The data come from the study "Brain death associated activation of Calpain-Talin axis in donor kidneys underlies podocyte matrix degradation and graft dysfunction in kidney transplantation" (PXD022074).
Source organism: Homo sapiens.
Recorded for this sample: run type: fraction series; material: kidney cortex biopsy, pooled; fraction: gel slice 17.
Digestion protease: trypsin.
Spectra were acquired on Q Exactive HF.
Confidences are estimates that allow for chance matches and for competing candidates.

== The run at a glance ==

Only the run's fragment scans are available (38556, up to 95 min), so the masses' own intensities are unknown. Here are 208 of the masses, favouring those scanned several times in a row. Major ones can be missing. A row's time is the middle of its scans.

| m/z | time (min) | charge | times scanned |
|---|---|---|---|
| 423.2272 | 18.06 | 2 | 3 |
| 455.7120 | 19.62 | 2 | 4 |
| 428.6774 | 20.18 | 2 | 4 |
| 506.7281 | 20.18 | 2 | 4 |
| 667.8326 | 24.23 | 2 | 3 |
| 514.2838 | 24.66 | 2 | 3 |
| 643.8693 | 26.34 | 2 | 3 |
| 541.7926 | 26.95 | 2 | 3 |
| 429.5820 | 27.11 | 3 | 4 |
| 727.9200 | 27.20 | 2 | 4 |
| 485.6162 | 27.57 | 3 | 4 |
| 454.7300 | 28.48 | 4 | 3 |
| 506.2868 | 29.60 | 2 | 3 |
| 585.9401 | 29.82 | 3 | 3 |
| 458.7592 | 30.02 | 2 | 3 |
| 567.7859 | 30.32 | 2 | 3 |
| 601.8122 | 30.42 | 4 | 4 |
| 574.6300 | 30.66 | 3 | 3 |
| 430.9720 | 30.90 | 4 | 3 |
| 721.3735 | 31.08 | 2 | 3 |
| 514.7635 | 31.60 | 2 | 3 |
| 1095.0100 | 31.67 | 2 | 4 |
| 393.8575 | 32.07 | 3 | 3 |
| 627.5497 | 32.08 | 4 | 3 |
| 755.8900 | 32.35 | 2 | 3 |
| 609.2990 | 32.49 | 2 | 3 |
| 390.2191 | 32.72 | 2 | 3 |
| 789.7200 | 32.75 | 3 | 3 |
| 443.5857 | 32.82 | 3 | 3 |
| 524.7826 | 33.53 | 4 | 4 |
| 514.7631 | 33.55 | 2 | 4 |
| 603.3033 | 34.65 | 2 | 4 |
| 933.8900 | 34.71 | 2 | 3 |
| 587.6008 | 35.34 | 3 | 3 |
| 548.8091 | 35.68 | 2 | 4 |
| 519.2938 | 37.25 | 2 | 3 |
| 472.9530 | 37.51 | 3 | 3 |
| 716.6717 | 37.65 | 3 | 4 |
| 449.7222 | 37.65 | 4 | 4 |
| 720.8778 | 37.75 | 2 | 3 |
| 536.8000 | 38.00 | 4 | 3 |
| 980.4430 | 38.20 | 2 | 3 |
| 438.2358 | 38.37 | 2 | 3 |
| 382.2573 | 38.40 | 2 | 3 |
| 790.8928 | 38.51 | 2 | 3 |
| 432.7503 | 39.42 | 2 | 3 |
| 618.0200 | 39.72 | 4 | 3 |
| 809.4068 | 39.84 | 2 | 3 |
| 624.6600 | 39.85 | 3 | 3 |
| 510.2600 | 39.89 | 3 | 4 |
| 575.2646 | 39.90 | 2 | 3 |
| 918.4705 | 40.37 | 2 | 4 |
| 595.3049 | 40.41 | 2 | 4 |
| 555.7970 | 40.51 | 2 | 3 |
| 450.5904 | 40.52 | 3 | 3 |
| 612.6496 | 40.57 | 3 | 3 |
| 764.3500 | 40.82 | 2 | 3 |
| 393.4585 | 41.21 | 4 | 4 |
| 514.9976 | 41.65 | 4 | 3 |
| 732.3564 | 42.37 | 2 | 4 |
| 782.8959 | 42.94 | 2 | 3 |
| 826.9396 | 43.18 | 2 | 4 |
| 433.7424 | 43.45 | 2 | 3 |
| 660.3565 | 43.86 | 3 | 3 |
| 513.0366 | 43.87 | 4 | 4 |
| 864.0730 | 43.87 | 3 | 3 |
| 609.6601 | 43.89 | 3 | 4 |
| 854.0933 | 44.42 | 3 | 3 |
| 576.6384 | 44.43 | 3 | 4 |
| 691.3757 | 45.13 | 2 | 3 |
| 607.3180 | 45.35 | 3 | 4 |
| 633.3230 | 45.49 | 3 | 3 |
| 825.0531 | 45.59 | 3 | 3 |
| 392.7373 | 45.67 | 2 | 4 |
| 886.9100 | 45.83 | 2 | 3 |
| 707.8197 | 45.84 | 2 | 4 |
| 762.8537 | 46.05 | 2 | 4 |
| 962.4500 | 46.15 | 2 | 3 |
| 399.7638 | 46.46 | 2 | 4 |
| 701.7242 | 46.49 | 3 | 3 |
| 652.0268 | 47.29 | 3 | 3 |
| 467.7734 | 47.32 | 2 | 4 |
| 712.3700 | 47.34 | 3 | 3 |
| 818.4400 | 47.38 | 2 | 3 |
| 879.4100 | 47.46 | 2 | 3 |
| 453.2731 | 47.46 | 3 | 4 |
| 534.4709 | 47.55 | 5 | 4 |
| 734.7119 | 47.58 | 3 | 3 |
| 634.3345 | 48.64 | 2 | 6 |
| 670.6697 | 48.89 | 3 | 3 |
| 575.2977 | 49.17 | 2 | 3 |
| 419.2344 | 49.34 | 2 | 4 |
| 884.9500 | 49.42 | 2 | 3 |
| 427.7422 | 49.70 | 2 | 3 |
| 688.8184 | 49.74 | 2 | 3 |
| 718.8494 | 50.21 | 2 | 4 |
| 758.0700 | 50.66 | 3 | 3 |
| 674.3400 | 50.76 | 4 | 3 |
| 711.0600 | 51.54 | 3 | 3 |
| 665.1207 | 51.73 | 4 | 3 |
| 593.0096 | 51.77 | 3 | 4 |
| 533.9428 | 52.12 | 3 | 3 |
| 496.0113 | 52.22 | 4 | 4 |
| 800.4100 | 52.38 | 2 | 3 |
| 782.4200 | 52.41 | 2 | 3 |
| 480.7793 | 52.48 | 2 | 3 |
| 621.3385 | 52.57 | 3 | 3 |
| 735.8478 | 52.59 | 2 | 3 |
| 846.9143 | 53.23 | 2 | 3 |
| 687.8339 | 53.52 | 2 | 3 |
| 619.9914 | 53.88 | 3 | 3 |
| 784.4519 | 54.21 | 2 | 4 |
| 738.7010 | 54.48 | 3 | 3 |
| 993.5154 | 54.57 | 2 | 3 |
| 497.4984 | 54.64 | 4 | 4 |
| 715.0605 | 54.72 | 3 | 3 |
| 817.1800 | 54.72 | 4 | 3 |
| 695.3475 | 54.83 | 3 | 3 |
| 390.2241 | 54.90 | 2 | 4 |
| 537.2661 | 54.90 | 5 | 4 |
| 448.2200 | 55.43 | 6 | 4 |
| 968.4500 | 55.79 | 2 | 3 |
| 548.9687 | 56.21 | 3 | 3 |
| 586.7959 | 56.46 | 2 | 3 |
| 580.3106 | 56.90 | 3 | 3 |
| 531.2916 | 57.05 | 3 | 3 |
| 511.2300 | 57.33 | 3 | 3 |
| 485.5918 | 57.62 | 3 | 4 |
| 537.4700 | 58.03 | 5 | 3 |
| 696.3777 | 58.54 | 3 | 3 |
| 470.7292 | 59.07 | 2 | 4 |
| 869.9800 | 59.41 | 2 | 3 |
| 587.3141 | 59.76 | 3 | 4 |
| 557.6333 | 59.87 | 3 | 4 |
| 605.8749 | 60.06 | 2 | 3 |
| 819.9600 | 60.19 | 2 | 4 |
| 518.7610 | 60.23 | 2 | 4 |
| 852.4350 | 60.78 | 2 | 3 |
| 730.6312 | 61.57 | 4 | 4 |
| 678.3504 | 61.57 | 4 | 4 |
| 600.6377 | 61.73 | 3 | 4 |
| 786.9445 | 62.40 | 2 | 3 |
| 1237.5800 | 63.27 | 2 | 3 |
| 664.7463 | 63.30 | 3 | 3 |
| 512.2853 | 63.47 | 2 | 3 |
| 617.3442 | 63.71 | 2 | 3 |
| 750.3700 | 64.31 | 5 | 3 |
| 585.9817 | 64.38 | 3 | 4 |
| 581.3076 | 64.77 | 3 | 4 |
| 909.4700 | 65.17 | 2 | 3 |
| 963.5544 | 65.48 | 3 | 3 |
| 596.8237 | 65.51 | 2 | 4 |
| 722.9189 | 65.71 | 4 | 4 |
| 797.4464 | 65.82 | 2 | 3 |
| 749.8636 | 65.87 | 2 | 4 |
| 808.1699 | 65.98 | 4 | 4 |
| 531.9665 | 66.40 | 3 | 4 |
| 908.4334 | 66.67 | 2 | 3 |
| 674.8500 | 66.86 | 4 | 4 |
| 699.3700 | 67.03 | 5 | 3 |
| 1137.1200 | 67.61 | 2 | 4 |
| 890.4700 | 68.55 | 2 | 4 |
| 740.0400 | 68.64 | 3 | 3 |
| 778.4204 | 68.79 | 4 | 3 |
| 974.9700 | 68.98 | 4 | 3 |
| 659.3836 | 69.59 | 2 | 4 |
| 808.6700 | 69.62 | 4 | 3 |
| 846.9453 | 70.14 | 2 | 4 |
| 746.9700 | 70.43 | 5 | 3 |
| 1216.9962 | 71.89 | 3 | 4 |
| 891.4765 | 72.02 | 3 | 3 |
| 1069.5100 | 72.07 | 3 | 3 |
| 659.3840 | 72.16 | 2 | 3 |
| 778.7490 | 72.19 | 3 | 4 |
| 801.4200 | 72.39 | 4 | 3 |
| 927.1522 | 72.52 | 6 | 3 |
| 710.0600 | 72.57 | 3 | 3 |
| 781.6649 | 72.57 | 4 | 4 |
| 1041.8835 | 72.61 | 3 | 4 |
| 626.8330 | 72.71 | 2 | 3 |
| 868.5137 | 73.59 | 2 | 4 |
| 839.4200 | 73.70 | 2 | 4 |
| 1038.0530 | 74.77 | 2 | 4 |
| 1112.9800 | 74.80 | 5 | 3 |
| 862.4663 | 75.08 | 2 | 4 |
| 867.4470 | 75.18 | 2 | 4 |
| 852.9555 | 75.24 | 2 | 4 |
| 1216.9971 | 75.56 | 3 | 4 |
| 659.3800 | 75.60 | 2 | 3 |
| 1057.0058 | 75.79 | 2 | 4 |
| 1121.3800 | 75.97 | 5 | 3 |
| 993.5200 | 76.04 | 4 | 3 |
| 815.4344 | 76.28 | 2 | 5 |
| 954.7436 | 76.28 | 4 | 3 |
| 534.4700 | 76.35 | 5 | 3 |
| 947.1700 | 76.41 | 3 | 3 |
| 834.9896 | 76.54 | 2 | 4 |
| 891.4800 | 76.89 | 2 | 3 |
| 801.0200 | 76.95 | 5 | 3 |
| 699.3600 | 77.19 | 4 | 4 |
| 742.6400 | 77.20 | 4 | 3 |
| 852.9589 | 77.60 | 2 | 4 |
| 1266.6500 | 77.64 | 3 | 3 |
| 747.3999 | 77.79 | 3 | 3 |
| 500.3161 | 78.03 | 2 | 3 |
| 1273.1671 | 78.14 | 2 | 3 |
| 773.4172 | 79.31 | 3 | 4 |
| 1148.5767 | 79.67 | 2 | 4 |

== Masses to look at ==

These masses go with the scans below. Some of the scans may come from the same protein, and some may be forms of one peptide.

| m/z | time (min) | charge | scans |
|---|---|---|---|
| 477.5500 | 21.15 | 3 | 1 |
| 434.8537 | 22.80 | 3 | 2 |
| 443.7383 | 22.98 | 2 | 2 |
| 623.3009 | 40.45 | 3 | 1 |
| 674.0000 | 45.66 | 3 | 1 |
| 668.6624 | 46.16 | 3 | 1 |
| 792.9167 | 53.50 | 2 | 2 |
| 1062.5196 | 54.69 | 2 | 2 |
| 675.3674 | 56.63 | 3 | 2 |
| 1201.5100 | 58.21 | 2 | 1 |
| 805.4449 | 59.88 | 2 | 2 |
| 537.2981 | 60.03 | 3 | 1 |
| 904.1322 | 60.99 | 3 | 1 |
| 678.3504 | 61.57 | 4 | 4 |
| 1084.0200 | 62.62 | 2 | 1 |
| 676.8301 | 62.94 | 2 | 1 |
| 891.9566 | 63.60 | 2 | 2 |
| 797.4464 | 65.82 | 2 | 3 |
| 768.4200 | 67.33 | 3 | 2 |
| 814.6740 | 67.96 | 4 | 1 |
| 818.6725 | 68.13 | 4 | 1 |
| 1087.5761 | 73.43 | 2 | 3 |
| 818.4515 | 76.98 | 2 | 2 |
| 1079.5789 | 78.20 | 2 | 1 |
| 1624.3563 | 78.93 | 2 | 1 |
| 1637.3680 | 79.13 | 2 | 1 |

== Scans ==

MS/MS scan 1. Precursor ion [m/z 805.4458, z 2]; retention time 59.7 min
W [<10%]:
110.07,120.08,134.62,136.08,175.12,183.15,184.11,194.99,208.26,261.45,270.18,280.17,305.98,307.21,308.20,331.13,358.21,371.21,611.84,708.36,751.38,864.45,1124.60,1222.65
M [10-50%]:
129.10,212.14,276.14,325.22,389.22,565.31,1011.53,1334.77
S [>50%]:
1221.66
Peak labels: 1221.66 -> y(11) | 389.22 -> b(3) | 276.14 -> b(2) | 565.31 -> y(5) | 325.22 -> b(3)-64 | 212.14 -> b(2)-64 | 1011.53 -> y(9) | 120.08 -> imm. F | 864.45 -> y(8) | 371.21 -> b(3)-18 | 751.38 -> y(7) | 175.12 -> y(1) | 1124.60 -> y(10) | 358.21 -> internal PIF
Ranked matches:
1. M[+15.9949]KLPIFIADAFTAR [very strong]
Protein: Phenazine biosynthesis-like domain-containing protein (PBLD, P30039)

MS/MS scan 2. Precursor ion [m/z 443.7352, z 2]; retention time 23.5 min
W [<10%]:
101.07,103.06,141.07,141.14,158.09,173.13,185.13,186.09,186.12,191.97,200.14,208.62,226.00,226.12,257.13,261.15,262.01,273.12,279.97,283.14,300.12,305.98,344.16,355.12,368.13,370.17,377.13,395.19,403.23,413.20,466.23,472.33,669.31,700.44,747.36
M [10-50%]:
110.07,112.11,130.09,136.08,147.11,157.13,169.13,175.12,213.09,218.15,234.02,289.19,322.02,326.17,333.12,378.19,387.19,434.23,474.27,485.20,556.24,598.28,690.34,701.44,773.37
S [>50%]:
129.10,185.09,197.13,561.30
Peak labels: 129.10 -> y(1)-18 | 561.30 -> y(6) | 197.13 -> b(2) | 169.13 -> a(2) | 147.11 -> y(1) | 130.09 -> y(1)-17 | 690.34 -> y(7) | 289.19 -> y(3) | 218.15 -> y(2) | 112.11 -> a(1) | 598.28 -> b(6) | 474.27 -> y(5) | 326.17 -> b(3) | 403.23 -> y(4) | 395.19 -> b(4)-18 | 466.23 -> b(5)-18 | 413.20 -> b(4) | 747.36 -> y(8) | 344.16 -> internal SANA | 669.31 -> b(7) | 273.12 -> internal SAN | 257.13 -> internal ANA | 200.14 -> y(2)-18 | 158.09 -> internal AN-28 | 186.09 -> internal AN
Ranked matches:
1. [+26.0157]-LGESANAAK [strong]
Protein: Sideroflexin-1 (SFXN1, Q9H9B4)

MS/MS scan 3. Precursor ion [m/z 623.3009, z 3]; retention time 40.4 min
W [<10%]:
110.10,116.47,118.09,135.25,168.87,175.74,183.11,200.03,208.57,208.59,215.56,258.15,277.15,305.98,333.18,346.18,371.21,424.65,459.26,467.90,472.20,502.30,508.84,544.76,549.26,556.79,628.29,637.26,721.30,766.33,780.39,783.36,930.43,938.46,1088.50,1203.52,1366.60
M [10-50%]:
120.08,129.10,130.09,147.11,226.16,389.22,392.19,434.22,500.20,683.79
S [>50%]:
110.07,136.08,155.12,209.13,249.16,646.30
Peak labels: 110.07 -> imm. H | 646.30 -> y(6) | 209.13 -> b(2)-17 | 136.08 -> imm. Y | 249.16 -> internal YI-28 | 129.10 -> y(1)-18 | 434.22 -> y(4) | 226.16 -> b(2) | 120.08 -> imm. F | 147.11 -> y(1) | 389.22 -> b(3) | 130.09 -> y(1)-17 | 500.20 -> internal PDTGE | 683.79 -> y(12)^2+ | 392.19 -> y(7)^2+ | 502.30 -> b(4) | 628.29 -> y(6)-18 | 930.43 -> y(8) | 783.36 -> y(7) | 1203.52 -> y(11) | 1366.60 -> y(12) | 277.15 -> internal YI | 1088.50 -> y(10) | 780.39 -> b(6) | 938.46 -> b(8) | 371.21 -> b(3)-18 | 333.18 -> y(3) | 544.76 -> y(10)^2+ | 549.26 -> y(5) | 258.15 -> y(2)-18 | 766.33 -> y(7)-17
Ranked matches:
1. [+26.0157]-AKYIYDSAFHPDTGEK [strong]
Protein: Sideroflexin-1 (SFXN1, Q9H9B4)

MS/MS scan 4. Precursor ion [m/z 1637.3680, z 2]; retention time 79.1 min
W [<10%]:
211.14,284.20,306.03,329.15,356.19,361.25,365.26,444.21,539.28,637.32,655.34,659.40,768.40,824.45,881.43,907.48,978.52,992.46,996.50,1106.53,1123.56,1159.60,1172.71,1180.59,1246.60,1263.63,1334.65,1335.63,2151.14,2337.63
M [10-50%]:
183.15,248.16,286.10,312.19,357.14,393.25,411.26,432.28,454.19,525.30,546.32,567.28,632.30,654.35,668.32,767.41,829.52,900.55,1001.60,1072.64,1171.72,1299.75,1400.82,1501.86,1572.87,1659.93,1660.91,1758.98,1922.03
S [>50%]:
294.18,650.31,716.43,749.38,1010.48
Peak labels: 749.38 -> b(8)-18 | 650.31 -> b(7)-18 | 294.18 -> internal PLT-18 | 716.43 -> y(7) | 1010.48 -> b(10) | 1072.64 -> y(11) | 1659.93 -> y(18) | 357.14 -> b(4) | 454.19 -> b(5) | 567.28 -> b(6) | 286.10 -> b(3) | 546.32 -> y(5) | 312.19 -> internal PLT | 654.35 -> internal PLTVNE | 1001.60 -> y(10) | 829.52 -> y(8) | 668.32 -> b(7) | 900.55 -> y(9) | 1501.86 -> y(16) | 1171.72 -> y(12) | 1400.82 -> y(15) | 1299.75 -> y(14) | 525.30 -> internal PLTVN | 1758.98 -> y(19) | 432.28 -> y(4) | 1922.03 -> y(20) | 248.16 -> y(2) | 183.15 -> internal PL-28 | 1572.87 -> y(17) | 411.26 -> internal PLTV | 1263.63 -> b(13)-18 | 659.40 -> y(6) | 1123.56 -> b(11) | 361.25 -> y(3) | 539.28 -> a(6) | 211.14 -> internal PL | 1334.65 -> b(14)-18 | 992.46 -> b(10)-18 | 329.15 -> a(4) | 1180.59 -> b(12) | 444.21 -> internal TVNE | 2151.14 -> y(23) | 881.43 -> b(9) | 356.19 -> internal GLNA | 284.20 -> internal LGL | 1106.53 -> b(11)-17 | 1335.63 -> b(14)-17
Ranked matches:
1. [+26.0157]-SGDAPLTVNELGTAYVSATTGAVATALGLNALTK [strong]
Protein: Sideroflexin-1 (SFXN1, Q9H9B4)

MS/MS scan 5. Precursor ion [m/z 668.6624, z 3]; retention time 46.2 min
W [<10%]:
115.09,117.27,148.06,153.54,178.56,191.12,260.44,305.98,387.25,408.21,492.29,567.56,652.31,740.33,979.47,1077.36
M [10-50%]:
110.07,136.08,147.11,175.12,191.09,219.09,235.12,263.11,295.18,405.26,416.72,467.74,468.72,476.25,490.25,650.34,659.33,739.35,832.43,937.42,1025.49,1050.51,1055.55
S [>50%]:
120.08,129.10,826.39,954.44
Peak labels: 120.08 -> imm. F | 826.39 -> y(7) | 954.44 -> y(8) | 416.72 -> b(7)^2+ | 110.07 -> imm. H | 739.35 -> y(6) | 832.43 -> b(7) | 937.42 -> y(8)-17 | 175.12 -> y(1) | 490.25 -> b(8)^2+ | 405.26 -> b(3) | 1025.49 -> y(9) | 235.12 -> internal HP | 468.72 -> y(8)-18^2+ | 387.25 -> b(3)-18 | 492.29 -> y(4) | 408.21 -> b(7)-17^2+ | 652.31 -> y(5)
Ranked matches:
1. [+26.0157]-KLHPTDNFAQSSC[+57.0215]FGLR [weak]
Protein: Phenazine biosynthesis-like domain-containing protein (PBLD, P30039), if the peptide is right

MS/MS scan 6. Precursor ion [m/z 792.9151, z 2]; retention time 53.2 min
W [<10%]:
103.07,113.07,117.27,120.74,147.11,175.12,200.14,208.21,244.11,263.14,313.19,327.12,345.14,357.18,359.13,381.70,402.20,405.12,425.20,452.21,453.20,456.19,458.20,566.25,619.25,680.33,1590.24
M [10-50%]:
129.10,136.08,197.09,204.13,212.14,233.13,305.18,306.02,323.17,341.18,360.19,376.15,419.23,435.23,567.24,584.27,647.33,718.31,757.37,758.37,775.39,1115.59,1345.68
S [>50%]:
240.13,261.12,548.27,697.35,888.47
Peak labels: 240.13 -> b(2) | 888.47 -> y(8) | 548.27 -> y(5) | 697.35 -> b(6) | 419.23 -> y(4) | 775.39 -> y(7) | 212.14 -> a(2) | 647.33 -> y(6) | 129.10 -> y(1)-18 | 584.27 -> b(5) | 341.18 -> b(3) | 758.37 -> y(7)-17 | 323.17 -> b(3)-18 | 1115.59 -> y(10) | 567.24 -> b(5)-17 | 204.13 -> y(2) | 305.18 -> y(3) | 1345.68 -> y(12) | 757.37 -> y(7)-18 | 147.11 -> y(1) | 680.33 -> b(6)-17 | 566.25 -> b(5)-18 | 453.20 -> b(4)-17 | 345.14 -> internal NTE | 452.21 -> b(4)-18 | 313.19 -> a(3) | 402.20 -> y(4)-17
Ranked matches:
1. [+26.0157]-VNTENLLQVENTGK [weak]
Protein: Phenazine biosynthesis-like domain-containing protein (PBLD, P30039), if the peptide is right

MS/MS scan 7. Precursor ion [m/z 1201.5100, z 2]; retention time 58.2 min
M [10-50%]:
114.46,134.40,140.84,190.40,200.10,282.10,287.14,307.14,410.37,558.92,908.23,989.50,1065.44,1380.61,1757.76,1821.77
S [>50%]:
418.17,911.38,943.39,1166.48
Peak labels: 943.39 -> y(15)^2+ | 1166.48 -> y(9) | 418.17 -> b(4) | 1065.44 -> y(8) | 1821.77 -> y(15)-64 | 287.14 -> internal SAQ | 1380.61 -> y(11)
Ranked matches:
1. MSAQVPM[+15.9949]NM[+15.9949]TITGC[+57.0215]MMTFYR [strong]
Protein: Sideroflexin-1 (SFXN1, Q9H9B4)

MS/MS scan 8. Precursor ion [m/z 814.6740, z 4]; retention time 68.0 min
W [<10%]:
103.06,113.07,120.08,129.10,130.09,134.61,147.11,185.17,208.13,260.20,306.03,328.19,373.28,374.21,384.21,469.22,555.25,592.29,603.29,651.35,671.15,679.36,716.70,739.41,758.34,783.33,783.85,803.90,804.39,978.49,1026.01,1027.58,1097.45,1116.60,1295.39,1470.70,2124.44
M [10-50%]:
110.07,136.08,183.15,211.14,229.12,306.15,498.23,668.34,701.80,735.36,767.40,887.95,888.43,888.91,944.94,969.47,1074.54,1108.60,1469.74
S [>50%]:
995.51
Peak labels: 995.51 -> b(9) | 668.34 -> b(6) | 767.40 -> b(7) | 887.95 -> y(15)^2+ | 1108.60 -> b(10) | 1074.54 -> y(18)^2+ | 183.15 -> internal LP-28 | 211.14 -> internal LP | 1469.74 -> y(12) | 969.47 -> y(16)^2+ | 498.23 -> b(4) | 110.07 -> imm. H | 735.36 -> y(12)^2+ | 136.08 -> imm. Y | 306.15 -> internal PAH | 229.12 -> internal LD | 374.21 -> internal PLY | 129.10 -> y(1)-18 | 679.36 -> internal PLYPAH | 328.19 -> internal VLD | 260.20 -> y(2) | 555.25 -> b(5) | 147.11 -> y(1) | 651.35 -> b(12)-17^2+ | 716.70 -> y(18)^3+ | 803.90 -> y(13)^2+ | 1026.01 -> y(17)^2+ | 384.21 -> b(7)^2+ | 120.08 -> imm. F | 592.29 -> y(15)^3+ | 373.28 -> y(3) | 739.41 -> a(7) | 469.22 -> internal YPAH | 978.49 -> b(9)-17 | 130.09 -> y(1)-17
Ranked matches:
1. [+26.0157]-RAEDGIVLDLPLYPAHPQDFHEVEDLIK [moderate]
Protein: Phenazine biosynthesis-like domain-containing protein (PBLD, P30039), if the peptide is right

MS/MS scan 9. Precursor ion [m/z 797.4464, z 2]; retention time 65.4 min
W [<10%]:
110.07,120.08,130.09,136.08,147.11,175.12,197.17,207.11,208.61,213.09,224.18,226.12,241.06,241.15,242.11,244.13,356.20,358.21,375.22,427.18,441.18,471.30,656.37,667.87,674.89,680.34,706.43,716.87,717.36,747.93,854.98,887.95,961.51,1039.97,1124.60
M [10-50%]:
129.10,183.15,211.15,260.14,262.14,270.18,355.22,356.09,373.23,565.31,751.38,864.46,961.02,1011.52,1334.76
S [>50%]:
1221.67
Compared with scan 1, the neutral mass is about 16.00 Da lighter. Shared peaks include scan 1's y(1), y(5), y(7), y(8), y(9), y(10) and y(11). Shifted by that mass: scan 1's b(2) to 260.14, b(3) to 373.23.
Peak labels: 1221.67 -> y(11) | 373.23 -> b(3) | 1011.52 -> y(9) | 260.14 -> b(2) | 751.38 -> y(7) | 565.31 -> y(5) | 864.46 -> y(8) | 211.15 -> internal LP | 183.15 -> internal LP-28 | 1334.76 -> y(12) | 355.22 -> b(3)-18 | 1124.60 -> y(10) | 358.21 -> internal PIF | 680.34 -> y(6) | 175.12 -> y(1) | 120.08 -> imm. F | 471.30 -> internal LPIF | 667.87 -> y(12)^2+ | 356.20 -> b(3)-17
Ranked matches:
1. MKLPIFIADAFTAR [very strong]
Protein: Phenazine biosynthesis-like domain-containing protein (PBLD, P30039)

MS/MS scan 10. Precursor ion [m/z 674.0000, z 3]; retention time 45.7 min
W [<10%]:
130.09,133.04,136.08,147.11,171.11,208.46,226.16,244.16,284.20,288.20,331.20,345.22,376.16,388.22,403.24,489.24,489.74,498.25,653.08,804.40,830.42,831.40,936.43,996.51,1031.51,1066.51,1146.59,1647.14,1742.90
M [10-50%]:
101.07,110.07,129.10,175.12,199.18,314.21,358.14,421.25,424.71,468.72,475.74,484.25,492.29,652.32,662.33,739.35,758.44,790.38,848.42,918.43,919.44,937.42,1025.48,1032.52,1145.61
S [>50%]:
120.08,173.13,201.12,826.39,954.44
Peak labels: 826.39 -> y(7) | 120.08 -> imm. F | 954.44 -> y(8) | 739.35 -> y(6) | 652.32 -> y(5) | 424.71 -> b(7)^2+ | 175.12 -> y(1) | 492.29 -> y(4) | 101.07 -> imm. Q | 421.25 -> b(3) | 1025.48 -> y(9) | 110.07 -> imm. H | 848.42 -> b(7) | 937.42 -> y(8)-17 | 468.72 -> y(8)-18^2+ | 498.25 -> b(8)^2+ | 345.22 -> y(3) | 831.40 -> b(7)-17 | 133.04 -> imm. C(cam) | 936.43 -> y(8)-18 | 1066.51 -> b(9) | 284.20 -> b(2) | 403.24 -> b(3)-18 | 171.11 -> b(1) | 288.20 -> y(2) | 489.24 -> b(8)-18^2+ | 830.42 -> b(7)-18
Ranked matches:
1. [+42.0106]-KLHPTDNFAQSSC[+57.0215]FGLR [strong]
Protein: Phenazine biosynthesis-like domain-containing protein (PBLD, P30039)

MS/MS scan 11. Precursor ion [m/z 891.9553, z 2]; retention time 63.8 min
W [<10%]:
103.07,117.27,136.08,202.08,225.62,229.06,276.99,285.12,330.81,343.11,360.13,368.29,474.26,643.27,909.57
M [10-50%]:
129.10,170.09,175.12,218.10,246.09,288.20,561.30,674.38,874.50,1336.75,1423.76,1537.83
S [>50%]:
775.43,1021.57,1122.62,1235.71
Peak labels: 1122.62 -> y(10) | 1021.57 -> y(9) | 775.43 -> y(7) | 1235.71 -> y(11) | 874.50 -> y(8) | 246.09 -> b(2) | 1423.76 -> y(13) | 218.10 -> a(2) | 175.12 -> y(1) | 288.20 -> y(2) | 1336.75 -> y(12) | 1537.83 -> y(14) | 674.38 -> y(6) | 561.30 -> y(5) | 360.13 -> b(3) | 343.11 -> b(3)-17 | 474.26 -> y(4) | 643.27 -> b(6)-18 | 229.06 -> b(2)-17 | 202.08 -> internal NS
Ranked matches:
1. NMNSTLTFVTLSGELR [very strong]
Protein: Phenazine biosynthesis-like domain-containing protein (PBLD, P30039)

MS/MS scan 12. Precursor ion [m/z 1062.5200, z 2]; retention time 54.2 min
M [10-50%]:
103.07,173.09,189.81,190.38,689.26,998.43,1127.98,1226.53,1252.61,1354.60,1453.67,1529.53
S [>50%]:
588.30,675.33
Peak labels: 588.30 -> y(5) | 675.33 -> y(6) | 998.43 -> y(8) | 1453.67 -> y(12) | 1226.53 -> y(10) | 1354.60 -> y(11) | 173.09 -> b(2)
Ranked matches:
1. TAIGNTLVQDIC[+57.0215]YSPDTQK [strong]
Protein: Phenazine biosynthesis-like domain-containing protein (PBLD, P30039)

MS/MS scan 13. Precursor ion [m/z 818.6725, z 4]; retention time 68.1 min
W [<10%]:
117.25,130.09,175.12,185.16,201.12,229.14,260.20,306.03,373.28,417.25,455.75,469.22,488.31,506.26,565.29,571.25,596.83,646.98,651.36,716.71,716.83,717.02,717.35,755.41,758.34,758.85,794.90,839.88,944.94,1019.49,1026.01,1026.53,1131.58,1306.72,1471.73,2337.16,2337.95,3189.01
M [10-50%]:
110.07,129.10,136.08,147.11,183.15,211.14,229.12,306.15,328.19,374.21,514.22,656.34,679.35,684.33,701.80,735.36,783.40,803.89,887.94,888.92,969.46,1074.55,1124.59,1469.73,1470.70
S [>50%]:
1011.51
Peak labels: 1011.51 -> b(9) | 684.33 -> b(6) | 783.40 -> b(7) | 887.94 -> y(15)^2+ | 183.15 -> internal LP-28 | 1124.59 -> b(10) | 211.14 -> internal LP | 1074.55 -> y(18)^2+ | 110.07 -> imm. H | 735.36 -> y(12)^2+ | 136.08 -> imm. Y | 1469.73 -> y(12) | 514.22 -> b(4) | 229.12 -> internal LD | 969.46 -> y(16)^2+ | 328.19 -> internal VLD | 374.21 -> internal PLY | 679.35 -> internal PLYPAH | 803.89 -> y(13)^2+ | 306.15 -> internal PAH | 147.11 -> y(1) | 656.34 -> a(6) | 129.10 -> y(1)-18 | 571.25 -> b(5) | 755.41 -> a(7) | 716.71 -> y(18)^3+ | 373.28 -> y(3) | 1026.01 -> y(17)^2+ | 565.29 -> y(9)^2+ | 130.09 -> y(1)-17 | 469.22 -> internal YPAH | 488.31 -> y(4) | 260.20 -> y(2) | 201.12 -> internal LD-28 | 506.26 -> b(9)^2+ | 794.90 -> y(13)-18^2+
Ranked matches:
1. [+42.0106]-RAEDGIVLDLPLYPAHPQDFHEVEDLIK [moderate]
Protein: Phenazine biosynthesis-like domain-containing protein (PBLD, P30039), if the peptide is right

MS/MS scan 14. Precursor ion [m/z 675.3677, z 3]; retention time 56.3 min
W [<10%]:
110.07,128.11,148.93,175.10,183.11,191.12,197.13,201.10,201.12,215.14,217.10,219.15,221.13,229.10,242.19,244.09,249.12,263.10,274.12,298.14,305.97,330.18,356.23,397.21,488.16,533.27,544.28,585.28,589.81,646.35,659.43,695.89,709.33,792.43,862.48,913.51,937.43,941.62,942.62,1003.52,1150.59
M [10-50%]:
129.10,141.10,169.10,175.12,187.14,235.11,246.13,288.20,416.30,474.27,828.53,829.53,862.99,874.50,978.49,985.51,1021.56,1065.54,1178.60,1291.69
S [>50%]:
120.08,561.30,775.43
Against scan 11, the neutral mass is about 241.19 Da heavier. Recurring here: that scan's y(1), y(2), y(4), y(5), y(7), y(8) and y(9).
Peak labels: 120.08 -> imm. F | 775.43 -> y(7) | 561.30 -> y(5) | 175.12 -> y(1) | 288.20 -> y(2) | 874.50 -> y(8) | 474.27 -> y(4) | 1021.56 -> y(9) | 187.14 -> internal TL-28 | 985.51 -> b(9)-18 | 201.12 -> internal VT | 215.14 -> internal TL | 1150.59 -> b(10) | 1003.52 -> b(9) | 249.12 -> internal TF | 221.13 -> internal TF-28 | 242.19 -> b(2) | 183.11 -> internal VT-18 | 197.13 -> internal TL-18 | 356.23 -> b(3)
Ranked matches:
1. IKNMNSTLTFVTLSGELR [very strong]
Protein: Phenazine biosynthesis-like domain-containing protein (PBLD, P30039)

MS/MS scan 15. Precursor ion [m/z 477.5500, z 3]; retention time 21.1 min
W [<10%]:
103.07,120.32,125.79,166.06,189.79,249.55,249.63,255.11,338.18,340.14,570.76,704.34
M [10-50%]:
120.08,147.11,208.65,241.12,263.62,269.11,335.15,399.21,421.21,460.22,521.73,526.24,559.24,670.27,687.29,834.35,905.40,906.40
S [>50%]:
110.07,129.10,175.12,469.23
Peak labels: 110.07 -> imm. H | 175.12 -> y(1) | 120.08 -> imm. F | 559.24 -> y(4) | 687.29 -> y(5) | 834.35 -> y(6) | 905.40 -> y(7) | 263.62 -> b(4)^2+ | 670.27 -> y(5)-17 | 399.21 -> y(3) | 269.11 -> internal MH | 241.12 -> b(2)-17 | 521.73 -> y(8)^2+ | 526.24 -> b(4) | 335.15 -> y(5)-18^2+ | 255.11 -> b(4)-17^2+ | 340.14 -> internal MHA
Ranked matches:
1. KEMHAFQC[+57.0215]SHR [very strong]
Protein: Phenazine biosynthesis-like domain-containing protein (PBLD, P30039)

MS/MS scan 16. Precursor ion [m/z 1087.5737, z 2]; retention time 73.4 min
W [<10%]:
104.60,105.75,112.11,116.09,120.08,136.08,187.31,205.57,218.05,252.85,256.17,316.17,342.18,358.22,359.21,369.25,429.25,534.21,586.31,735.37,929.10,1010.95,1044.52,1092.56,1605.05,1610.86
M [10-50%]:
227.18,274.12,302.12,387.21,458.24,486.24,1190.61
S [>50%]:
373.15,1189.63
Peak labels: 1189.63 -> y(10) | 373.15 -> internal APGM[+15.9949] | 486.24 -> internal PGM[+15.9949]AI | 387.21 -> internal LMAA | 302.12 -> internal PGM[+15.9949] | 274.12 -> internal MAA | 227.18 -> b(2) | 342.18 -> internal PPF | 1610.86 -> y(15)-64 | 316.17 -> internal LMA | 586.31 -> y(10)-18^2+ | 358.22 -> b(3) | 429.25 -> b(4) | 735.37 -> y(6) | 1092.56 -> y(9) | 120.08 -> imm. F
Ranked matches:
1. ILMAAPGM[+15.9949]AIPPFIMNTLEK [strong]
Protein: Sideroflexin-1 (SFXN1, Q9H9B4)

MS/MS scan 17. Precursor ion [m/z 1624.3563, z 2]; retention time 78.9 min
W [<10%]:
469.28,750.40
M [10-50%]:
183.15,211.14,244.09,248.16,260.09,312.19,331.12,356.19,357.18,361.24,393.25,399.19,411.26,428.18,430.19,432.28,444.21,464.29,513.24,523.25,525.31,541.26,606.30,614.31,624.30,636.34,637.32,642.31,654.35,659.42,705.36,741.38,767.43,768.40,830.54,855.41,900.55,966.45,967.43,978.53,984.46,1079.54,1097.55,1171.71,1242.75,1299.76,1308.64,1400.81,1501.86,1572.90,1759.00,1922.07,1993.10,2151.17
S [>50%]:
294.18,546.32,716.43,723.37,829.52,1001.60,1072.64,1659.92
Relative to scan 4, this peptide measures about 26.02 Da lighter. The peaks in common include scan 4's y(14), y(15), y(16), y(17), y(18), y(19), y(20) and y(23). Moved by the same mass: scan 4's b(3) to 260.09, b(5) to 428.18, b(6) to 541.26, b(7) to 642.31, b(9) to 855.41.
Peak labels: 716.43 -> y(7) | 1072.64 -> y(11) | 294.18 -> internal PLT-18 | 1659.92 -> y(18) | 723.37 -> b(8)-18 | 546.32 -> y(5) | 829.52 -> y(8) | 1001.60 -> y(10) | 900.55 -> y(9) | 654.35 -> internal PLTVNE | 312.19 -> internal PLT | 1299.76 -> y(14) | 624.30 -> b(7)-18 | 741.38 -> b(8) | 984.46 -> b(10) | 432.28 -> y(4) | 1759.00 -> y(19) | 1501.86 -> y(16) | 642.31 -> b(7) | 1171.71 -> y(12) | 541.26 -> b(6) | 1922.07 -> y(20) | 1400.81 -> y(15) | 331.12 -> b(4) | 428.18 -> b(5) | 248.16 -> y(2) | 1572.90 -> y(17) | 260.09 -> b(3) | 361.24 -> y(3) | 211.14 -> internal PL | 659.42 -> y(6) | 1097.55 -> b(11) | 183.15 -> internal PL-28 | 2151.17 -> y(23) | 411.26 -> internal PLTV | 523.25 -> b(6)-18 | 1993.10 -> y(21) | 966.45 -> b(10)-18 | 967.43 -> b(10)-17 | 1079.54 -> b(11)-18 | 1308.64 -> b(14)-18 | 356.19 -> internal GLNA | 444.21 -> internal TVNE | 244.09 -> internal NE | 614.31 -> a(7) | 357.18 -> internal NEL | 855.41 -> b(9) | 1242.75 -> y(13)
Ranked matches:
1. SGDAPLTVNELGTAYVSATTGAVATALGLNALTK [very strong]
Protein: Sideroflexin-1 (SFXN1, Q9H9B4)

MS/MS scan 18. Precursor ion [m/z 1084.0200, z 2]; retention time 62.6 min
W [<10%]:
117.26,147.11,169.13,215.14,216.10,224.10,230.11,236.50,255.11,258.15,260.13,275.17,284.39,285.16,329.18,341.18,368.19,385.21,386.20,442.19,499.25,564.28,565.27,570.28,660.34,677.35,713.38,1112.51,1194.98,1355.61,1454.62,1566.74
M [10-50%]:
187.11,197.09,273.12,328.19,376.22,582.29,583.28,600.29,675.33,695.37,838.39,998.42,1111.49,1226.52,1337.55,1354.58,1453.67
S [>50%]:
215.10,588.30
Against scan 12, this peptide measures about 43.00 Da heavier. The peaks in common include scan 12's y(5), y(6), y(8), y(10), y(11) and y(12).
Peak labels: 588.30 -> y(5) | 675.33 -> y(6) | 1453.67 -> y(12) | 998.42 -> y(8) | 838.39 -> y(7) | 376.22 -> y(3) | 583.28 -> b(6)-18 | 1226.52 -> y(10) | 1354.58 -> y(11) | 1337.55 -> y(11)-17 | 273.12 -> internal GNT | 1111.49 -> y(9) | 368.19 -> b(4)-18 | 570.28 -> y(5)-18 | 386.20 -> b(4) | 1566.74 -> y(13) | 147.11 -> y(1) | 442.19 -> internal PDTQ | 216.10 -> b(2) | 329.18 -> b(3) | 230.11 -> internal TQ | 258.15 -> y(2)-17 | 215.14 -> internal TL | 255.11 -> internal GNT-18 | 285.16 -> internal IGN | 275.17 -> y(2)
Ranked matches:
1. [+43.0058]-TAIGNTLVQDIC[+57.0215]YSPDTQK [moderate]
Protein: Phenazine biosynthesis-like domain-containing protein (PBLD, P30039), if the peptide is right

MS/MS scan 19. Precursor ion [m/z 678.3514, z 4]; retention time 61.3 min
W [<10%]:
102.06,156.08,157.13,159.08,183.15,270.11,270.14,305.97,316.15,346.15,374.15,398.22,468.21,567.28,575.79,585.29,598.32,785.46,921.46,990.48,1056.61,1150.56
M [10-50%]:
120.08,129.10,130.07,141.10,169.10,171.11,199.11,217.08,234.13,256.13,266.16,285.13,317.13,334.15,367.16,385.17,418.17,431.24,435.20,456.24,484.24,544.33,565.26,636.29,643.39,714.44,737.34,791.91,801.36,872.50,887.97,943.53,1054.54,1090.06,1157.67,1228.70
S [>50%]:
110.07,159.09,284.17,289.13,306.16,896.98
Peak labels: 896.98 -> y(17)^2+ | 306.16 -> a(2) | 110.07 -> imm. H | 159.09 -> imm. W | 284.17 -> y(2) | 334.15 -> b(2) | 544.33 -> y(4) | 435.20 -> b(3) | 169.10 -> internal PA | 431.24 -> y(3) | 385.17 -> internal PASE | 141.10 -> internal PA-28 | 643.39 -> y(5) | 129.10 -> y(1)-18 | 266.16 -> y(2)-18 | 872.50 -> y(8) | 714.44 -> y(6) | 120.08 -> imm. F | 887.97 -> y(17)-18^2+ | 1157.67 -> y(11) | 285.13 -> internal FH | 791.91 -> y(15)^2+ | 217.08 -> internal SE | 636.29 -> internal PLC[+57.0215]GHA | 943.53 -> y(9) | 1090.06 -> y(21)^2+ | 1228.70 -> y(12) | 1054.54 -> y(20)^2+ | 256.13 -> internal PAS | 801.36 -> b(7)-18 | 199.11 -> internal TP | 565.26 -> internal PLC[+57.0215]GH | 171.11 -> internal AV | 159.08 -> internal AS | 102.06 -> imm. E | 1056.61 -> y(10) | 585.29 -> b(5)-18 | 785.46 -> y(7) | 270.14 -> internal TPA | 316.15 -> internal SEV | 598.32 -> y(17)^3+ | 398.22 -> internal LFH
Ranked matches:
1. WFTPASEVPLC[+57.0215]GHATLASAAVLFHK [very strong]
Protein: Phenazine biosynthesis-like domain-containing protein (PBLD, P30039)

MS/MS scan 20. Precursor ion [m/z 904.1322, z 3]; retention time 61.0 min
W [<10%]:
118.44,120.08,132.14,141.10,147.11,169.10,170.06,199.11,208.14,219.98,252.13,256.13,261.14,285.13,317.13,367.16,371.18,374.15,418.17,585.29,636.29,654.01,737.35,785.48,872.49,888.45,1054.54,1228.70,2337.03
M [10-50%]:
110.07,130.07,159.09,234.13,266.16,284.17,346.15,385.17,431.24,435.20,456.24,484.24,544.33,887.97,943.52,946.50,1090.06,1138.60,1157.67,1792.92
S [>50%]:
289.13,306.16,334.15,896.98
Same neutral mass as scan 19, at another charge and at about the same time. Shared peaks include that scan's y(7), y(8), y(9), y(11), y(12), y(17)^2+, y(20)^2+ and y(21)^2+.
Peak labels: 896.98 -> y(17)^2+ | 306.16 -> a(2) | 334.15 -> b(2) | 435.20 -> b(3) | 284.17 -> y(2) | 110.07 -> imm. H | 159.09 -> imm. W | 385.17 -> internal PASE | 1138.60 -> y(22)^2+ | 1792.92 -> y(17) | 887.97 -> y(17)-18^2+ | 946.50 -> y(18)^2+ | 484.24 -> internal PASEV | 266.16 -> y(2)-18 | 544.33 -> y(4) | 943.52 -> y(9) | 1157.67 -> y(11) | 1090.06 -> y(21)^2+ | 431.24 -> y(3) | 141.10 -> internal PA-28 | 636.29 -> internal PLC[+57.0215]GHA | 1228.70 -> y(12) | 256.13 -> internal PAS | 169.10 -> internal PA | 1054.54 -> y(20)^2+ | 371.18 -> internal PLC[+57.0215] | 285.13 -> internal FH | 872.49 -> y(8) | 120.08 -> imm. F | 585.29 -> b(5)-18 | 147.11 -> y(1) | 888.45 -> y(17)-17^2+ | 199.11 -> internal TP | 785.48 -> y(7)
Ranked matches:
1. WFTPASEVPLC[+57.0215]GHATLASAAVLFHK [very strong]
Protein: Phenazine biosynthesis-like domain-containing protein (PBLD, P30039)

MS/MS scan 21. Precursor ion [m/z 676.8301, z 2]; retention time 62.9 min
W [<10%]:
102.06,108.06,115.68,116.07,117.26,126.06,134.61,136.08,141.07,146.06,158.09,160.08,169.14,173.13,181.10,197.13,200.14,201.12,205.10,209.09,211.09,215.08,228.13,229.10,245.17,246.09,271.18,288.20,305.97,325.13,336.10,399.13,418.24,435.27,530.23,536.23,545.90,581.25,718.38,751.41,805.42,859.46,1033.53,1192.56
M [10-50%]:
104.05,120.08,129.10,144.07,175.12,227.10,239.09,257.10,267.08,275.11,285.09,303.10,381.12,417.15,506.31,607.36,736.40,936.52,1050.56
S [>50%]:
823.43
Peak labels: 823.43 -> y(7) | 1050.56 -> y(9) | 607.36 -> y(5) | 936.52 -> y(8) | 736.40 -> y(6) | 175.12 -> y(1) | 275.11 -> a(2) | 417.15 -> b(3) | 285.09 -> b(2)-18 | 303.10 -> b(2) | 120.08 -> imm. F | 104.05 -> imm. M | 506.31 -> y(4) | 435.27 -> y(3) | 1033.53 -> y(9)-17 | 399.13 -> b(3)-18 | 288.20 -> y(2) | 102.06 -> imm. E | 228.13 -> internal NL | 200.14 -> internal NL-28 | 805.42 -> y(7)-18 | 173.13 -> internal LS-28 | 530.23 -> b(4) | 418.24 -> y(3)-17 | 158.09 -> y(1)-17 | 201.12 -> internal LS | 271.18 -> y(2)-17
Ranked matches:
1. [+26.0157]-EM[+15.9949]NLSETAFIR [strong]
Protein: Phenazine biosynthesis-like domain-containing protein (PBLD, P30039)

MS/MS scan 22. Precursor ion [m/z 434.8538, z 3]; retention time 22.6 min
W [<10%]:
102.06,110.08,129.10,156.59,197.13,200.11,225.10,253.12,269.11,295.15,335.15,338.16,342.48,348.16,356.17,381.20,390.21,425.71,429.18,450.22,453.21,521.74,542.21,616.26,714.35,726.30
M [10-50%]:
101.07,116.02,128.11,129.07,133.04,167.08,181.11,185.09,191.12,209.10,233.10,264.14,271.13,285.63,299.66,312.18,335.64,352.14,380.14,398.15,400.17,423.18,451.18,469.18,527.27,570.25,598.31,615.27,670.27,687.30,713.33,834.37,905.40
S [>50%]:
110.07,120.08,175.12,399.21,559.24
Relative to scan 15, this peptide measures about 128.09 Da lighter. Shared peaks include that scan's y(1), y(3), y(4), y(5), y(6), y(7) and y(8)^2+. Shifted by that mass: scan 15's b(4) to 398.15 (b(3) here).
Peak labels: 110.07 -> imm. H | 399.21 -> y(3) | 120.08 -> imm. F | 559.24 -> y(4) | 175.12 -> y(1) | 380.14 -> b(3)-18 | 451.18 -> b(4)-18 | 209.10 -> internal HA | 312.18 -> y(2) | 670.27 -> y(5)-17 | 133.04 -> imm. C(cam) | 335.64 -> y(5)-17^2+ | 233.10 -> a(2) | 834.37 -> y(6) | 469.18 -> b(4) | 398.15 -> b(3) | 687.30 -> y(5) | 101.07 -> imm. Q | 181.11 -> internal HA-28 | 905.40 -> y(7) | 348.16 -> y(8)^3+ | 521.74 -> y(8)^2+ | 453.21 -> y(7)^2+ | 102.06 -> a(1) | 269.11 -> internal MH | 356.17 -> internal HAF | 542.21 -> y(4)-17 | 225.10 -> internal SH | 156.59 -> y(2)^2+ | 335.15 -> y(5)-18^2+ | 381.20 -> y(3)-18 | 616.26 -> b(5) | 726.30 -> b(6)-18 | 200.11 -> y(3)^2+ | 295.15 -> y(2)-17
Ranked matches:
1. EMHAFQC[+57.0215]SHR [very strong]
Protein: Phenazine biosynthesis-like domain-containing protein (PBLD, P30039)

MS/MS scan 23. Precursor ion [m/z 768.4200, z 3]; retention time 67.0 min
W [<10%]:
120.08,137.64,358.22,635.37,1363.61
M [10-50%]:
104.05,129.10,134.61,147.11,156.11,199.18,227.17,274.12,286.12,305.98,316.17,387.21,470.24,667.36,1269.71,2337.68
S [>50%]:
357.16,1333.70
Peak labels: 357.16 -> internal APGM | 1333.70 -> y(11) | 199.18 -> a(2) | 1269.71 -> y(11)-64 | 129.10 -> y(1)-18 | 286.12 -> internal PGM | 667.36 -> y(11)^2+ | 316.17 -> internal LMA | 147.11 -> y(1) | 227.17 -> b(2) | 274.12 -> internal MAA | 104.05 -> imm. M | 387.21 -> internal LMAA | 120.08 -> imm. F | 358.22 -> b(3)
Ranked matches:
1. ILMAAPGMAIPPFIM[+15.9949]NTLEKK isolated at M+1 [weak]
Protein: Sideroflexin-1 (SFXN1, Q9H9B4), if the peptide is right

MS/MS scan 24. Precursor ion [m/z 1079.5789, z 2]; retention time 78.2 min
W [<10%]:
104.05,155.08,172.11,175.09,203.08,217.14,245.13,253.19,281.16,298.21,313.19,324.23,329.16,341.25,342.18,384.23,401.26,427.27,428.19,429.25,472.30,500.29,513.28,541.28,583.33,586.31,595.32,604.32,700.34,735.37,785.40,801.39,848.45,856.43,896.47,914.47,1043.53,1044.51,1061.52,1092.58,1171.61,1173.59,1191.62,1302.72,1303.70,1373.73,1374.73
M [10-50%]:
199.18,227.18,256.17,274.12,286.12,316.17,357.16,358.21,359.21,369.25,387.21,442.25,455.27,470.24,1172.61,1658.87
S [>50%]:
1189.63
Relative to scan 16, the neutral mass is about 15.99 Da lighter. Shared peaks include that scan's b(2), b(3), b(4), y(6), y(9) and y(10).
Peak labels: 1189.63 -> y(10) | 357.16 -> internal APGM | 387.21 -> internal LMAA | 316.17 -> internal LMA | 470.24 -> internal PGMAI | 227.18 -> b(2) | 455.27 -> internal IPPF | 274.12 -> internal MAA | 1658.87 -> y(15) | 286.12 -> internal PGM | 199.18 -> a(2) | 358.21 -> b(3) | 1172.61 -> y(10)-17 | 429.25 -> b(4) | 586.31 -> y(10)-18^2+ | 472.30 -> a(5) | 735.37 -> y(6) | 1302.72 -> y(11) | 1092.58 -> y(9) | 1171.61 -> y(10)-18 | 785.40 -> b(8) | 604.32 -> y(5) | 856.43 -> b(9) | 1374.73 -> y(12) isotope | 848.45 -> y(7) | 595.32 -> y(10)^2+ | 500.29 -> b(5) | 1373.73 -> y(12) | 104.05 -> imm. M | 401.26 -> a(4)
Ranked matches:
1. ILMAAPGMAIPPFIMNTLEK [very strong]
Protein: Sideroflexin-1 (SFXN1, Q9H9B4)

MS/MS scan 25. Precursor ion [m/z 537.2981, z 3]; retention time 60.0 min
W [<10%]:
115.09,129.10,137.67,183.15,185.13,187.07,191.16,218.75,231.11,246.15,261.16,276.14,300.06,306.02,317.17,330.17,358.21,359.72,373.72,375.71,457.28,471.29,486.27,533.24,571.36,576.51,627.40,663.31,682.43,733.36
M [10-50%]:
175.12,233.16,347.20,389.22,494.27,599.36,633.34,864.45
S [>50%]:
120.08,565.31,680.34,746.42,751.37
Same neutral mass as scan 1, at another charge and at about the same time. Recurring here: scan 1's b(2), b(3), y(1), y(5), y(7) and y(8).
Peak labels: 120.08 -> imm. F | 751.37 -> y(7) | 680.34 -> y(6) | 565.31 -> y(5) | 746.42 -> b(6) | 599.36 -> b(5) | 494.27 -> y(4) | 389.22 -> b(3) | 175.12 -> y(1) | 347.20 -> y(3) | 864.45 -> y(8) | 233.16 -> internal IF-28 | 276.14 -> b(2) | 246.15 -> y(2) | 261.16 -> internal IF | 187.07 -> internal AD | 330.17 -> y(3)-17 | 358.21 -> internal PIF | 486.27 -> b(4) | 373.72 -> b(6)^2+ | 733.36 -> y(7)-18 | 663.31 -> y(6)-17 | 185.13 -> internal IA
Ranked matches:
1. M[+15.9949]KLPIFIADAFTAR [very strong]
Protein: Phenazine biosynthesis-like domain-containing protein (PBLD, P30039)

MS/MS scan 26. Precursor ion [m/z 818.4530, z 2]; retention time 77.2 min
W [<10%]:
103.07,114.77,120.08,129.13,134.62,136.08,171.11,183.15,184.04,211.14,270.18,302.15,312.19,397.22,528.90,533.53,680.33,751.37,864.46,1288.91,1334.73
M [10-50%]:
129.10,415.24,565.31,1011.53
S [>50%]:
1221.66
Relative to scan 9, this peptide measures about 42.01 Da heavier. Shared peaks include scan 9's y(5), y(6), y(7), y(8), y(9) and y(11). Shifted by that mass: scan 9's b(2) to 302.15, b(3) to 415.24.
Peak labels: 1221.66 -> y(11) | 415.24 -> b(3) | 565.31 -> y(5) | 1011.53 -> y(9) | 211.14 -> internal LP | 120.08 -> imm. F | 183.15 -> internal LP-28 | 302.15 -> b(2) | 864.46 -> y(8) | 680.33 -> y(6) | 397.22 -> b(3)-18 | 751.37 -> y(7)
Ranked matches:
1. [+42.0106]-MKLPIFIADAFTAR [very strong]
Protein: Phenazine biosynthesis-like domain-containing protein (PBLD, P30039)

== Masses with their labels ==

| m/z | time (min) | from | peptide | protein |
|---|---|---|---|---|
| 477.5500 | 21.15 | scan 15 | KEMHAFQC[+57.0215]SHR | PBLD |
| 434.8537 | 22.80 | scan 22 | EMHAFQC[+57.0215]SHR | PBLD |
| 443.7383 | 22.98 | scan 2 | [+26.0157]-LGESANAAK | SFXN1 |
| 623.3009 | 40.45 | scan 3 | [+26.0157]-AKYIYDSAFHPDTGEK | SFXN1 |
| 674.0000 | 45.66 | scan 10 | [+42.0106]-KLHPTDNFAQSSC[+57.0215]FGLR | PBLD |
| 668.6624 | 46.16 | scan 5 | [+26.0157]-KLHPTDNFAQSSC[+57.0215]FGLR (only a guess) | PBLD, if the peptide is right |
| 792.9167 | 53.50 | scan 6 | [+26.0157]-VNTENLLQVENTGK (uncertain) | PBLD, if the peptide is right |
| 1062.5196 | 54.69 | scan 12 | TAIGNTLVQDIC[+57.0215]YSPDTQK | PBLD |
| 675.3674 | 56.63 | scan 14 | IKNMNSTLTFVTLSGELR | PBLD |
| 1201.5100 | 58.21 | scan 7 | MSAQVPM[+15.9949]NM[+15.9949]TITGC[+57.0215]MMTFYR | SFXN1 |
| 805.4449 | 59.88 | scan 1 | M[+15.9949]KLPIFIADAFTAR | PBLD |
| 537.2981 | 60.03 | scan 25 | M[+15.9949]KLPIFIADAFTAR | PBLD |
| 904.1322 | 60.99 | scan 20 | WFTPASEVPLC[+57.0215]GHATLASAAVLFHK | PBLD |
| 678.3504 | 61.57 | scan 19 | WFTPASEVPLC[+57.0215]GHATLASAAVLFHK | PBLD |
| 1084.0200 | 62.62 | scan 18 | [+43.0058]-TAIGNTLVQDIC[+57.0215]YSPDTQK (uncertain) | PBLD, if the peptide is right |
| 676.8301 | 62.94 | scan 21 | [+26.0157]-EM[+15.9949]NLSETAFIR | PBLD |
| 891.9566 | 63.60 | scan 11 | NMNSTLTFVTLSGELR | PBLD |
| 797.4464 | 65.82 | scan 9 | MKLPIFIADAFTAR | PBLD |
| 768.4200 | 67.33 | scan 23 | ILMAAPGMAIPPFIM[+15.9949]NTLEKK isolated at M+1 (uncertain) | SFXN1, if the peptide is right |
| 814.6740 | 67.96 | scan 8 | [+26.0157]-RAEDGIVLDLPLYPAHPQDFHEVEDLIK (uncertain) | PBLD, if the peptide is right |
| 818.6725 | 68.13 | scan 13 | [+42.0106]-RAEDGIVLDLPLYPAHPQDFHEVEDLIK (uncertain) | PBLD, if the peptide is right |
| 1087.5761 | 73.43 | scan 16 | ILMAAPGM[+15.9949]AIPPFIMNTLEK | SFXN1 |
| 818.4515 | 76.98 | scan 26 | [+42.0106]-MKLPIFIADAFTAR | PBLD |
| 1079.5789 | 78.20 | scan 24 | ILMAAPGMAIPPFIMNTLEK | SFXN1 |
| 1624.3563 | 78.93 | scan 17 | SGDAPLTVNELGTAYVSATTGAVATALGLNALTK | SFXN1 |
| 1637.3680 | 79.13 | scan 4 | [+26.0157]-SGDAPLTVNELGTAYVSATTGAVATALGLNALTK | SFXN1 |

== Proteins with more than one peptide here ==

- Scans 1, 9, 10, 11, 12, 14, 15, 19, 20, 21, 22, 25 and 26: 9 peptides of Phenazine biosynthesis-like domain-containing protein (PBLD, P30039). These scans cover residues 1-14, 41-111, 142-160 and 248-258 of its 288 residues. Scans 5, 6, 8, 13 and 18 may belong here too.
- Scans 2, 3, 4, 7, 16, 17 and 24: 5 peptides of Sideroflexin-1 (SFXN1, Q9H9B4). These scans cover residues 71-86, 93-112, 137-170, 215-223 and 234-253 of its 322 residues. Scan 23 may belong here too.